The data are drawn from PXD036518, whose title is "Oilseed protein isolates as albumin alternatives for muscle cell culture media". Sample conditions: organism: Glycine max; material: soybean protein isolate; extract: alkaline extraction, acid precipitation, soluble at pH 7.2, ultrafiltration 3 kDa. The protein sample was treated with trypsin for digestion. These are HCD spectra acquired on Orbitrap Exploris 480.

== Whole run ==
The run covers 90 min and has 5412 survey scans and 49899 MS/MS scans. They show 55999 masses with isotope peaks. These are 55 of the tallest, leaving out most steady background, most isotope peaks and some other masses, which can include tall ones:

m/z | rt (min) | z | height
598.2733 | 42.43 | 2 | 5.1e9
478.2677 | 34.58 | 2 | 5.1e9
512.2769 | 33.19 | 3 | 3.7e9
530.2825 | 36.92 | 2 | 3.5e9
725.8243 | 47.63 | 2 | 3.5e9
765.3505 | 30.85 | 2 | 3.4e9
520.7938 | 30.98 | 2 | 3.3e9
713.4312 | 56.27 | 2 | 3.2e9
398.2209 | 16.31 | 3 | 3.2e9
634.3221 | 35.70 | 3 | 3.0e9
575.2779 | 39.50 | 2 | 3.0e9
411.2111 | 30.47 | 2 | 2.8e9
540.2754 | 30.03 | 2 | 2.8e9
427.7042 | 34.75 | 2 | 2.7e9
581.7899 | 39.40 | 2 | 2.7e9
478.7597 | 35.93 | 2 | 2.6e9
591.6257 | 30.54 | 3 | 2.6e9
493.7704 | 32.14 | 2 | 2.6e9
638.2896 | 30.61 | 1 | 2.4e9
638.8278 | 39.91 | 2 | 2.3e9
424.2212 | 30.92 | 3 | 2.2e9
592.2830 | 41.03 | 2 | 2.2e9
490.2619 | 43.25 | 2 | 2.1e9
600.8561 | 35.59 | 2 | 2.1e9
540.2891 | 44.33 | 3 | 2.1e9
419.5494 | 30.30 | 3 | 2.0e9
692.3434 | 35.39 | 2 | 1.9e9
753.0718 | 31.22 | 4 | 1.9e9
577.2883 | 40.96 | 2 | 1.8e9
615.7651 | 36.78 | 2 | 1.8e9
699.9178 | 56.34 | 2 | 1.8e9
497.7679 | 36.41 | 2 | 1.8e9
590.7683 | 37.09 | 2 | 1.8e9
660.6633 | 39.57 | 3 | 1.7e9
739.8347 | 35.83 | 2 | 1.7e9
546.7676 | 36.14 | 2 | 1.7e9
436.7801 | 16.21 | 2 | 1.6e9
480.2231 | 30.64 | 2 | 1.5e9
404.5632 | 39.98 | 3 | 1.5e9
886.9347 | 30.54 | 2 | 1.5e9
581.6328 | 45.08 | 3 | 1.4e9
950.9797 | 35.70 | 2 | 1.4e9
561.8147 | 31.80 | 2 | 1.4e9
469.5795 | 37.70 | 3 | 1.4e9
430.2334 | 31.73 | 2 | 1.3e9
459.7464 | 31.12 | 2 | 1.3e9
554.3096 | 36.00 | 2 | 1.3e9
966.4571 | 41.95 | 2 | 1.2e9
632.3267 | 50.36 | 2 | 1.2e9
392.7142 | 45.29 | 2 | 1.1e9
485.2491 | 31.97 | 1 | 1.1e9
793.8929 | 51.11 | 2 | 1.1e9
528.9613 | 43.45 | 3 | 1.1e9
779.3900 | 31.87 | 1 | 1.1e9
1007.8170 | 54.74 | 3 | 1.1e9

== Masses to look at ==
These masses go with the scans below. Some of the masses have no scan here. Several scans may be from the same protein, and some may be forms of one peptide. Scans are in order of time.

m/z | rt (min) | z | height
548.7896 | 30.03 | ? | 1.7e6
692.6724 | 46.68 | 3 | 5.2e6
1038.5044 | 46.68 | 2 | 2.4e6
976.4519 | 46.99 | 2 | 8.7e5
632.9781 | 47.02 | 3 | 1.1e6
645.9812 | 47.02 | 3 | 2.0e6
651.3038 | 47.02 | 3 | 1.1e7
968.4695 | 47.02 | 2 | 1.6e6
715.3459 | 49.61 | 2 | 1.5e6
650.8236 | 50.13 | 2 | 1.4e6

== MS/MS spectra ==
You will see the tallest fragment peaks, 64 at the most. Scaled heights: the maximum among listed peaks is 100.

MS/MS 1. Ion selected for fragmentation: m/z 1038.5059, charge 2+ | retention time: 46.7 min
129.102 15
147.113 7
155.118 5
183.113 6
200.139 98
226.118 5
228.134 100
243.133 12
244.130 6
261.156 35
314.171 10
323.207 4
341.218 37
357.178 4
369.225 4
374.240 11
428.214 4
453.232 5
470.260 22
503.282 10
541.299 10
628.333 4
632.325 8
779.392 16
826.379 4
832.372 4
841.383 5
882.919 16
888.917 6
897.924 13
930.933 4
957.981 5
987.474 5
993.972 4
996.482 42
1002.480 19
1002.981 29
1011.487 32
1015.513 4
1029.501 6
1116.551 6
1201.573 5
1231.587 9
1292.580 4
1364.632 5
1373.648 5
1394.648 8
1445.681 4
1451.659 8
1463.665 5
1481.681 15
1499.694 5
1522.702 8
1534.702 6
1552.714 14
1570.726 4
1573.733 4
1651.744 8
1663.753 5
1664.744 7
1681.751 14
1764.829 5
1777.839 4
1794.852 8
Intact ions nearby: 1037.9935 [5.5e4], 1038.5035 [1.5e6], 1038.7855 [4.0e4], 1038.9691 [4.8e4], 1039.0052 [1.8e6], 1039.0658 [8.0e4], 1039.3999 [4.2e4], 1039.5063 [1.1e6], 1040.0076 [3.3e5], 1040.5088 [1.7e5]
Peptide candidates:
* NILEASYDTK[Hex]FEEINK (confidence 85%)
Source protein: Beta-conglycinin alpha subunit 1 (CG-3, P0DO16) (or a close relative)
Labelled peaks:
147.113: y1
261.156: y2
374.240: y3
503.282: y4
632.325: y5
779.392: y6
228.134: b2
341.218: b3
470.260: b4
541.299: b5
628.333: b6
1573.733: b12
129.102: y1-H2O
244.130: y2-NH3
323.207: b3-H2O
453.232: b4-NH3
200.139: a2
1029.501: p-H2O(2+)
243.133: internal LE
314.171: internal LEA
357.178: internal EIN

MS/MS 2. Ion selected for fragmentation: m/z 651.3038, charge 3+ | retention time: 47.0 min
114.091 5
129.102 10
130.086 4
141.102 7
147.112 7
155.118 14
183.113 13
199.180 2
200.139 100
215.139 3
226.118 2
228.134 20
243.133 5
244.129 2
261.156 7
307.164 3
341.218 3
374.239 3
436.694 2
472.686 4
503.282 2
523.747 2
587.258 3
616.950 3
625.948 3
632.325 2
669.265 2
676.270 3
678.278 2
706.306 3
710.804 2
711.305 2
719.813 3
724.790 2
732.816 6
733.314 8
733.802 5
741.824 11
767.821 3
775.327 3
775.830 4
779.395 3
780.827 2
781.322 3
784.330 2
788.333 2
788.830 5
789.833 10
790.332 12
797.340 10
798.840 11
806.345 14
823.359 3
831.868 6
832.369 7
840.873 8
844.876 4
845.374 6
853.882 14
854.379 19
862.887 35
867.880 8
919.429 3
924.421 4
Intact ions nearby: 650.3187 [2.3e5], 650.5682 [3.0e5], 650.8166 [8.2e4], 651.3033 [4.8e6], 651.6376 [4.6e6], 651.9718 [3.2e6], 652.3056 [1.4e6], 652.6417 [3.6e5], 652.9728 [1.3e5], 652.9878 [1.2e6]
Relative to scan 1, this peptide measures about 124.11 Da lighter. The peaks in common include scan 1's b2, b3, y1, y2, y3, y4, y5 and y6.
Peptide candidates:
* NILEASYDTKFEEINK with a calcium ion in place of two protons (+37.947 Da); the site is not settled (confidence 90%)
Source protein: Beta-conglycinin alpha subunit 1 (CG-3, P0DO16) (or a close relative)
Labelled peaks:
147.112: y1
261.156: y2
374.239: y3
503.282: y4
632.325: y5
779.395: y6
706.306: y11(2+)
741.824: y12(2+)
806.345: y13(2+)
862.887: y14(2+)
919.429: y15(2+)
228.134: b2
341.218: b3
587.258: b10(2+)
789.833: b13(2+)
129.102: y1-H2O
130.086: y1-NH3
244.129: y2-NH3
732.816: y12-H2O(2+)
733.314: y12-NH3(2+)
797.340: y13-H2O(2+)
853.882: y14-H2O(2+)
854.379: y14-NH3(2+)
780.827: b13-H2O(2+)
781.322: b13-NH3(2+)
200.139: a2
215.139: internal LE-CO
243.133: internal LE
790.332: b13(2+) M+1

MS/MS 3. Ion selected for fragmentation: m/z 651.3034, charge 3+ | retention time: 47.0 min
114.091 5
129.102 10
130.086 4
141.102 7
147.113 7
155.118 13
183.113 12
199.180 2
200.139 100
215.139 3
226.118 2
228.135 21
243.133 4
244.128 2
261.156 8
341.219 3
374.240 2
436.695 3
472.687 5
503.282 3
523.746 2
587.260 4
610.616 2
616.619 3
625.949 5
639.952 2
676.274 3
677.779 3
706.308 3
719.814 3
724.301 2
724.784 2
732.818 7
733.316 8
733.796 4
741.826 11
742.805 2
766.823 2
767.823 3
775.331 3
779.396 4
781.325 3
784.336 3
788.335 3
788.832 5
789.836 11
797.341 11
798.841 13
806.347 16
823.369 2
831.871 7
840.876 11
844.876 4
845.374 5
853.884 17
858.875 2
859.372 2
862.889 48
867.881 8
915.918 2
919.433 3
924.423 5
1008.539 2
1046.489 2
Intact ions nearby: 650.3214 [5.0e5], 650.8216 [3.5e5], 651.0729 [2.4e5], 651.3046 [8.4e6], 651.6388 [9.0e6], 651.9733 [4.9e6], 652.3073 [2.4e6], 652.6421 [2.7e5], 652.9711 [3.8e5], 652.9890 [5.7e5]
Same precursor as scan 2 and at about the same time. Recurring here: that scan's y3, y4, y6, y11(2+), y12(2+), y13(2+), y14(2+) and y15(2+).
Peptide candidates:
* NILEASYDTKFEEINK with a calcium ion in place of two protons (+37.947 Da) (unlocalised) (confidence 90%)
Source protein: Beta-conglycinin alpha subunit 1 (CG-3, P0DO16) (or a close relative)
Labelled peaks:
147.113: y1
261.156: y2
374.240: y3
503.282: y4
779.396: y6
1008.539: y8
706.308: y11(2+)
741.826: y12(2+)
806.347: y13(2+)
862.889: y14(2+)
919.433: y15(2+)
228.135: b2
341.219: b3
587.260: b10(2+)
789.836: b13(2+)
129.102: y1-H2O
130.086: y1-NH3
244.128: y2-NH3
732.818: y12-H2O(2+)
733.316: y12-NH3(2+)
797.341: y13-H2O(2+)
853.884: y14-H2O(2+)
781.325: b13-NH3(2+)
200.139: a2
215.139: internal LE-CO
243.133: internal LE

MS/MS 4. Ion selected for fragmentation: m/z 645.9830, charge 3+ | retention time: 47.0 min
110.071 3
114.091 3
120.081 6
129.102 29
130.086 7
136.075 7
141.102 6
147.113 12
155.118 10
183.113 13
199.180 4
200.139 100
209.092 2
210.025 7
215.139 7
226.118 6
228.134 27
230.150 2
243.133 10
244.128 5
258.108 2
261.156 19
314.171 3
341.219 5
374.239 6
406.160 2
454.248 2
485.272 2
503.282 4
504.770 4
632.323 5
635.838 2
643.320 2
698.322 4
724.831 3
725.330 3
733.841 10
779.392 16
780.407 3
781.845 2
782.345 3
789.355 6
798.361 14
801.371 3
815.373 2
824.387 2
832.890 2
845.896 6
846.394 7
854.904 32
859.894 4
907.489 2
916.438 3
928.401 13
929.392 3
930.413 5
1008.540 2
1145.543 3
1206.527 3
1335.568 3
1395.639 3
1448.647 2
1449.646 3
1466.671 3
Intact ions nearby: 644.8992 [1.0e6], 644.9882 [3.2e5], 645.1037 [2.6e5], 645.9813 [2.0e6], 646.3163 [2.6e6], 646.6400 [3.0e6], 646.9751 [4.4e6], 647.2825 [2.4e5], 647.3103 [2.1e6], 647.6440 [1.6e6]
Relative to scan 3, this peptide measures about 15.96 Da lighter. Shared peaks include that scan's b2, b3, y1, y2, y3, y4, y6 and y8. Moved by the same mass, divided by the ion's charge: scan 3's b13(2+) to 781.845, y11(2+) to 698.322, y12(2+) to 733.841, y13(2+) to 798.361, y14(2+) to 854.904.
Peptide candidates:
* NILEASYDTKFEEINK with a sodium ion in place of a proton (+21.982 Da) (unlocalised) (confidence 90%)
Source protein: Beta-conglycinin alpha subunit 1 (CG-3, P0DO16) (or a close relative)
Labelled peaks:
147.113: y1
261.156: y2
374.239: y3
503.282: y4
632.323: y5
779.392: y6
907.489: y7
454.248: y7(2+)
1008.540: y8
504.770: y8(2+)
1145.543: y9
1395.639: y11
698.322: y11(2+)
1466.671: y12
733.841: y12(2+)
798.361: y13(2+)
854.904: y14(2+)
228.134: b2
341.219: b3
928.401: b8
781.845: b13(2+)
129.102: y1-H2O
130.086: y1-NH3
244.128: y2-NH3
485.272: y4-H2O
1449.646: y12-NH3
724.831: y12-H2O(2+)
725.330: y12-NH3(2+)
789.355: y13-H2O(2+)
845.896: y14-H2O(2+)
846.394: y14-NH3(2+)
200.139: a2
215.139: internal LE-CO
230.150: internal TK
243.133: internal LE
314.171: internal LEA
406.160: internal FEE
120.081: imm F
136.075: imm Y
782.345: b13(2+) M+1

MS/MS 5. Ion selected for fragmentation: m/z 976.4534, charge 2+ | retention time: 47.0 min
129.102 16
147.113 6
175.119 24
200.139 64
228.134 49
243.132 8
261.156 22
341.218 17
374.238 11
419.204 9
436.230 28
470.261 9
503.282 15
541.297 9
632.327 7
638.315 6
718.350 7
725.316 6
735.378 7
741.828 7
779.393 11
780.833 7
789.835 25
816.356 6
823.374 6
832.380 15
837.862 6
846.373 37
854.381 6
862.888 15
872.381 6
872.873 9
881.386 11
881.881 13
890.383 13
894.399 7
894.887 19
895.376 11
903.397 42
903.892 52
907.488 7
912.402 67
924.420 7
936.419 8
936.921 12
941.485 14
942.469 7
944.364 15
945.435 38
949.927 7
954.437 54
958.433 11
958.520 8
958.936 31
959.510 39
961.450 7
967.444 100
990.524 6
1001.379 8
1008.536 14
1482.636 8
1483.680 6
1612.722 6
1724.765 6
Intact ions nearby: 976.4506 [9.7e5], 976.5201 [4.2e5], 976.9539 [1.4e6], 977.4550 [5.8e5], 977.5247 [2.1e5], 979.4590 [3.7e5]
The same neutral mass as scan 2, at another charge and at about the same time. A modification may sit on another residue here, which would move the fragments between the two sites. Recurring here: scan 2's y1, y2, y3, y4, y5, y6, y12(2+) and y14(2+).
Peptide candidates:
* NILEASYDTKFEEINK plus a potassium ion in place of a proton (+37.956 Da), site not determined (confidence 90%)
Source protein: Beta-conglycinin alpha subunit 1 (CG-3, P0DO16) (or a close relative)
Labelled peaks:
147.113: y1
261.156: y2
374.238: y3
503.282: y4
632.327: y5
779.393: y6
907.488: y7
1008.536: y8
1482.636: y12
741.828: y12(2+)
1724.765: y14
862.888: y14(2+)
228.134: b2
341.218: b3
470.261: b4
541.297: b5
944.364: b8
725.316: b12(2+)
789.835: b13(2+)
846.373: b14(2+)
903.397: b15(2+)
129.102: y1-H2O
990.524: y8-H2O
854.381: y14-NH3(2+)
780.833: b13-H2O(2+)
837.862: b14-NH3(2+)
894.399: b15-H2O(2+)
894.887: b15-NH3(2+)
200.139: a2
967.444: p-H2O(2+)
243.132: internal LE
903.892: b15(2+) M+1

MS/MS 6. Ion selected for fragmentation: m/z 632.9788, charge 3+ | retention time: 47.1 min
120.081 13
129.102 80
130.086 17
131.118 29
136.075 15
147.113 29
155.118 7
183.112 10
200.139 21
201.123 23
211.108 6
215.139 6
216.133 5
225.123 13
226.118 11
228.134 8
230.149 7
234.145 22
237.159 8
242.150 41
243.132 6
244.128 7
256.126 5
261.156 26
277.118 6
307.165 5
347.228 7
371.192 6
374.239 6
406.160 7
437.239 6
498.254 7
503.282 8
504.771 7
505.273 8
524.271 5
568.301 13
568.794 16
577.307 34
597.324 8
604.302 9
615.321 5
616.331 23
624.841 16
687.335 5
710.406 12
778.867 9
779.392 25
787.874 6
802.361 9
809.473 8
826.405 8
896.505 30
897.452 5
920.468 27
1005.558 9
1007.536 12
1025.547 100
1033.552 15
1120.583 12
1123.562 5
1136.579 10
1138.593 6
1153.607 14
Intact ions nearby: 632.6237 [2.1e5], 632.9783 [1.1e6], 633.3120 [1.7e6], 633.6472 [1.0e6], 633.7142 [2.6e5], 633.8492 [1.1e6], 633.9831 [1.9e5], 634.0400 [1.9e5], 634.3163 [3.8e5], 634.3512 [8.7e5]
Peptide candidates: none found

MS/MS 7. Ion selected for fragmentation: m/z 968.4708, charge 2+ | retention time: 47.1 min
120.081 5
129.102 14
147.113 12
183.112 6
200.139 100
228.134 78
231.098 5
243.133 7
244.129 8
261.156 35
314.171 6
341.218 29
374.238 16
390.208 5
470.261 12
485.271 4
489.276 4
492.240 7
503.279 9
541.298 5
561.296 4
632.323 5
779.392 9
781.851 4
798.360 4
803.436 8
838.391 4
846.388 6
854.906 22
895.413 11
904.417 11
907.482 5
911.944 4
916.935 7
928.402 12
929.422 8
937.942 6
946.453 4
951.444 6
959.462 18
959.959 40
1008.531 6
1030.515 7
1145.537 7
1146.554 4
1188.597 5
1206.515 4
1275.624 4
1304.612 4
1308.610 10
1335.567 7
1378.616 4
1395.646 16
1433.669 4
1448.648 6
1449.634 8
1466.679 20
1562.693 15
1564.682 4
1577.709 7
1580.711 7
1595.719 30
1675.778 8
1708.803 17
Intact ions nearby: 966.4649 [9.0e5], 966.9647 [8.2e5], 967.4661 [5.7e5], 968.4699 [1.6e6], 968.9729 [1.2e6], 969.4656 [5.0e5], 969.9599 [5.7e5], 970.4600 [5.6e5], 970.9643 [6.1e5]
The same neutral mass as scan 4, in a different charge state and at about the same time. Shared peaks include scan 4's y6, y7, y8, y9, y11, y12, y13(2+) and y14(2+).
Peptide candidates:
* NILEASYDTKFEEINK, carrying a sodium ion in place of a proton (+21.982 Da) at an undetermined site (confidence 90%)
Source protein: Beta-conglycinin alpha subunit 1 (CG-3, P0DO16) (or a close relative)
Labelled peaks:
147.113: y1
261.156: y2
374.238: y3
503.279: y4
632.323: y5
779.392: y6
907.482: y7
1008.531: y8
1145.537: y9
1308.610: y10
1395.646: y11
1466.679: y12
1595.719: y13
798.360: y13(2+)
1708.803: y14
854.906: y14(2+)
228.134: b2
341.218: b3
470.261: b4
541.298: b5
928.402: b8
1304.612: b11
1433.669: b12
1562.693: b13
781.851: b13(2+)
1675.778: b14
838.391: b14(2+)
895.413: b15(2+)
129.102: y1-H2O
244.129: y2-NH3
485.271: y4-H2O
1378.616: y11-NH3
1448.648: y12-H2O
1449.634: y12-NH3
1577.709: y13-H2O
846.388: y14-NH3(2+)
200.139: a2
959.462: p-H2O(2+)
959.959: p-NH3(2+)
243.133: internal LE
314.171: internal LEA
120.081: imm F

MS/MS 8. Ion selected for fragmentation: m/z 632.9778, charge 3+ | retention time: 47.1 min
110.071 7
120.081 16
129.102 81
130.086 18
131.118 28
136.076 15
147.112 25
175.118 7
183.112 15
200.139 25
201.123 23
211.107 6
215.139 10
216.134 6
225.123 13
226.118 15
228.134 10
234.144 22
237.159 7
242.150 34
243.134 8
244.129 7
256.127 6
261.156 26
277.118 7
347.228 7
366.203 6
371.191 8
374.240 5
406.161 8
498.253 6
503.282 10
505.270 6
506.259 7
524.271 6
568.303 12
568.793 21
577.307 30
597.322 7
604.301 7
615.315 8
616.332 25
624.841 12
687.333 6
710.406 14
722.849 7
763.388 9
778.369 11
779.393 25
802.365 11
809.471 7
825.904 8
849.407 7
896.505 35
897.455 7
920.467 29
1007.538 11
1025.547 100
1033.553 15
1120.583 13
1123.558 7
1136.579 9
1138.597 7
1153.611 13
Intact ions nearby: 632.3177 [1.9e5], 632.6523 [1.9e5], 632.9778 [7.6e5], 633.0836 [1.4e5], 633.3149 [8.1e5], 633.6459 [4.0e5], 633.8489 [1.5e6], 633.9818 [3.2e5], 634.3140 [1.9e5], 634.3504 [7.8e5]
Against scan 7, this peptide measures about 39.02 Da lighter. Shared peaks include scan 7's y1, y2, y3, y4 and y6.
Peptide candidates:
* N[Ammonia-loss]ILEASYDTKFEEINK (confidence 55%)
Source protein: Beta-conglycinin alpha subunit 1 (CG-3, P0DO16) (or a close relative), if the peptide is right
Labelled peaks:
147.112: y1
261.156: y2
374.240: y3
503.282: y4
779.393: y6
1123.558: y9
687.333: y11(2+)
722.849: y12(2+)
211.107: b2
524.271: b5
129.102: y1-H2O
130.086: y1-NH3
244.129: y2-NH3
778.369: y13-H2O(2+)
506.259: b5-H2O
183.112: a2
406.161: internal FEE
120.081: imm F
136.076: imm Y

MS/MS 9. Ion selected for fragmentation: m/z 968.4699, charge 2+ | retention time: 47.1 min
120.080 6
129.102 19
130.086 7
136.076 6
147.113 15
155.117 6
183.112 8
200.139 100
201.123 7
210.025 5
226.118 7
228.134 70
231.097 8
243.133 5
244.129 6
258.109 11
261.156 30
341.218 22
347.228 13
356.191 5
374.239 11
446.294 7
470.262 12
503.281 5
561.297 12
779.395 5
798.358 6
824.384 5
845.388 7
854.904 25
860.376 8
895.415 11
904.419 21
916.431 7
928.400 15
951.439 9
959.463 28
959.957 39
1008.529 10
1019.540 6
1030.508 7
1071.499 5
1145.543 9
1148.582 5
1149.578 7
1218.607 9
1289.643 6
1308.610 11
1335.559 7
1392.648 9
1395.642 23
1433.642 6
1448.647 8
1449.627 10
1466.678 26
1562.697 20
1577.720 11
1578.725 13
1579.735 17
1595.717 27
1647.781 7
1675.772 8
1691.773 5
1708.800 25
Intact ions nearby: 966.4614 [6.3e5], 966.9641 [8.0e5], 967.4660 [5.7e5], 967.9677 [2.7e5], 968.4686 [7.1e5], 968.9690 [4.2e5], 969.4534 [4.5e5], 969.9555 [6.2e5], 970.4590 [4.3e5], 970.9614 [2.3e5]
Same precursor as scan 7 and at about the same time. Shared peaks include that scan's y9, y10, y11, y12, y13, y13(2+), y14 and y14(2+).
Peptide candidates:
* NILEASYDTKFEEINK with a sodium ion in place of a proton (+21.982 Da) (unlocalised) (confidence 90%)
Source protein: Beta-conglycinin alpha subunit 1 (CG-3, P0DO16) (or a close relative)
Labelled peaks:
147.113: y1
261.156: y2
374.239: y3
503.281: y4
779.395: y6
1008.529: y8
1145.543: y9
1308.610: y10
1395.642: y11
1466.678: y12
1595.717: y13
798.358: y13(2+)
1708.800: y14
854.904: y14(2+)
228.134: b2
341.218: b3
470.262: b4
928.400: b8
1433.642: b12
1562.697: b13
1675.772: b14
895.415: b15(2+)
129.102: y1-H2O
130.086: y1-NH3
244.129: y2-NH3
1577.720: y13-H2O
1691.773: y14-NH3
200.139: a2
1647.781: a14
959.463: p-H2O(2+)
959.957: p-NH3(2+)
243.133: internal LE
120.080: imm F
136.076: imm Y
1578.725: y13-H2O M+1
1579.735: y13-H2O M+2

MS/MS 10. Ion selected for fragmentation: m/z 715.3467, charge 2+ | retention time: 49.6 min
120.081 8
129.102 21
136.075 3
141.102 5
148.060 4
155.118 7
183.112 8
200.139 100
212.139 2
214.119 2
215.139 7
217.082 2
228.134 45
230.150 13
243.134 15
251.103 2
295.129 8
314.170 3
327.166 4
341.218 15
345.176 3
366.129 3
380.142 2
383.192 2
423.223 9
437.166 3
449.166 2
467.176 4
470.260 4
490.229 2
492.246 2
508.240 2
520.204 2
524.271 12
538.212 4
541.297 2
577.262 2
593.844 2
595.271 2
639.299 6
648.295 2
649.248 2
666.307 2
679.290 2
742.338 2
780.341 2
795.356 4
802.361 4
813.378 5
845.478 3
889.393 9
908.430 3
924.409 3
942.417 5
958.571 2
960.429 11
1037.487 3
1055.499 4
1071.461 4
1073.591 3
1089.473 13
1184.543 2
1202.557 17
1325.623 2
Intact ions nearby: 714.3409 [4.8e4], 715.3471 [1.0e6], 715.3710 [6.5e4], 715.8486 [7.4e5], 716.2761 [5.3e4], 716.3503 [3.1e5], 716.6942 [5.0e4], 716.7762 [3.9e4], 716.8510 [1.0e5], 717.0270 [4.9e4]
Relative to scan 9, the neutral mass is about 506.25 Da lighter. Shared peaks include that scan's b2, b3 and b4. Moved by the same mass: scan 9's y9 to 639.299 (y5 here), y10 to 802.361 (y6 here), y11 to 889.393 (y7 here), y12 to 960.429 (y8 here), y13 to 1089.473 (y9 here).
Peptide candidates:
* NILEASYDTKFE (confidence 99%)
Source protein: Beta-conglycinin alpha subunit 1 (CG-3, P0DO16) (or a close relative)
Labelled peaks:
148.060: y1
295.129: y2
423.223: y3
524.271: y4
639.299: y5
802.361: y6
889.393: y7
960.429: y8
1089.473: y9
1202.557: y10
228.134: b2
341.218: b3
470.260: b4
541.297: b5
942.417: y8-H2O
1071.461: y9-H2O
1184.543: y10-H2O
200.139: a2
212.139: internal TK-H2O
215.139: internal LE-CO
217.082: internal DT
230.150: internal TK
243.134: internal LE
251.103: internal SY
314.170: internal LEA
327.166: internal DTK-H2O
345.176: internal DTK
366.129: internal SYD
380.142: internal YDT
437.166: internal ASYD
467.176: internal SYDT
492.246: internal DTKF
508.240: internal YDTK
120.081: imm F
136.075: imm Y

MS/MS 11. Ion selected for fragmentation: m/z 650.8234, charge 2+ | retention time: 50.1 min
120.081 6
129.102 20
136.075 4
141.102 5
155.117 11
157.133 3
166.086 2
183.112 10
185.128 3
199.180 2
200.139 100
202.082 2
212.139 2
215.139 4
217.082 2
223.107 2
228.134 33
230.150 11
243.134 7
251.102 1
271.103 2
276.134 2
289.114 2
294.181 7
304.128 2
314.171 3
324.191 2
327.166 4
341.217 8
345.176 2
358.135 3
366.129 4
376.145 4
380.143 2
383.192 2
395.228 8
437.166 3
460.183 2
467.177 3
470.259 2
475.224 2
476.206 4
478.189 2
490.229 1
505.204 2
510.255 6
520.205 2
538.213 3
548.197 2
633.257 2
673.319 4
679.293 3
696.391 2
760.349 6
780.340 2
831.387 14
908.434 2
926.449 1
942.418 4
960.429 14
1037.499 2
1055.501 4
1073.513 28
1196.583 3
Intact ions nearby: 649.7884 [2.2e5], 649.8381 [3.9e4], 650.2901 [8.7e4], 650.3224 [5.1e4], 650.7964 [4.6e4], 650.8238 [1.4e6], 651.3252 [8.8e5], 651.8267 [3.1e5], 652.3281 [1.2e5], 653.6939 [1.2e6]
Compared with scan 10, the neutral mass is about 129.05 Da lighter. Shared peaks include scan 10's b2, b3 and b4. Shifted by that mass: scan 10's y2 to 166.086 (y1 here), y3 to 294.181 (y2 here), y4 to 395.228 (y3 here), y5 to 510.255 (y4 here), y6 to 673.319 (y5 here).
Peptide candidates:
* NILEASYDTKF (confidence 99%)
Source protein: Beta-conglycinin alpha subunit 1 (CG-3, P0DO16) (or a close relative)
Labelled peaks:
166.086: y1
294.181: y2
395.228: y3
510.255: y4
673.319: y5
760.349: y6
831.387: y7
960.429: y8
1073.513: y9
228.134: b2
341.217: b3
470.259: b4
942.418: y8-H2O
1055.501: y9-H2O
324.191: b3-NH3
200.139: a2
212.139: internal TK-H2O
215.139: internal LE-CO
217.082: internal DT
223.107: internal SY-CO
230.150: internal TK
243.134: internal LE
251.102: internal SY
314.171: internal LEA
327.166: internal DTK-H2O
345.176: internal DTK
366.129: internal SYD
380.143: internal YDT
437.166: internal ASYD
467.177: internal SYDT
120.081: imm F
136.075: imm Y

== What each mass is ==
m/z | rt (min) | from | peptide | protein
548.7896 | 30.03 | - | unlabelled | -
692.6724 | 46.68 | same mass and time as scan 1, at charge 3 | NILEASYDTK[Hex]FEEINK | CG-3 (or a close relative)
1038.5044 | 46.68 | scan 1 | NILEASYDTK[Hex]FEEINK | CG-3 (or a close relative)
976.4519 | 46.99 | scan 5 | NILEASYDTKFEEINK and a potassium ion in place of a proton (+37.956 Da), position not fixed by the fragments | CG-3 (or a close relative)
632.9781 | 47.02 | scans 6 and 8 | N[Ammonia-loss]ILEASYDTKFEEINK (uncertain) | CG-3 (or a close relative), if the peptide is right
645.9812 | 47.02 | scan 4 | NILEASYDTKFEEINK with a sodium ion in place of a proton (+21.982 Da) (unlocalised) | CG-3 (or a close relative)
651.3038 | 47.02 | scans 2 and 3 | NILEASYDTKFEEINK with a calcium ion in place of two protons (+37.947 Da); the site is not settled | CG-3 (or a close relative)
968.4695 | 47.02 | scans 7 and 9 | NILEASYDTKFEEINK and a sodium ion in place of a proton (+21.982 Da), position not fixed by the fragments | CG-3 (or a close relative)
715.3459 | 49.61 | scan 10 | NILEASYDTKFE | CG-3 (or a close relative)
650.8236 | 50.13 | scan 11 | NILEASYDTKF | CG-3 (or a close relative)

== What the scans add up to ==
- Scans 1, 2, 3, 4, 5, 7, 9, 10 and 11: 3 peptides of Beta-conglycinin alpha subunit 1 (CG-3, P0DO16). These scans cover residues 340-355 of its 605 residues. Each could also come from a close relative. Scan 8 may belong here too.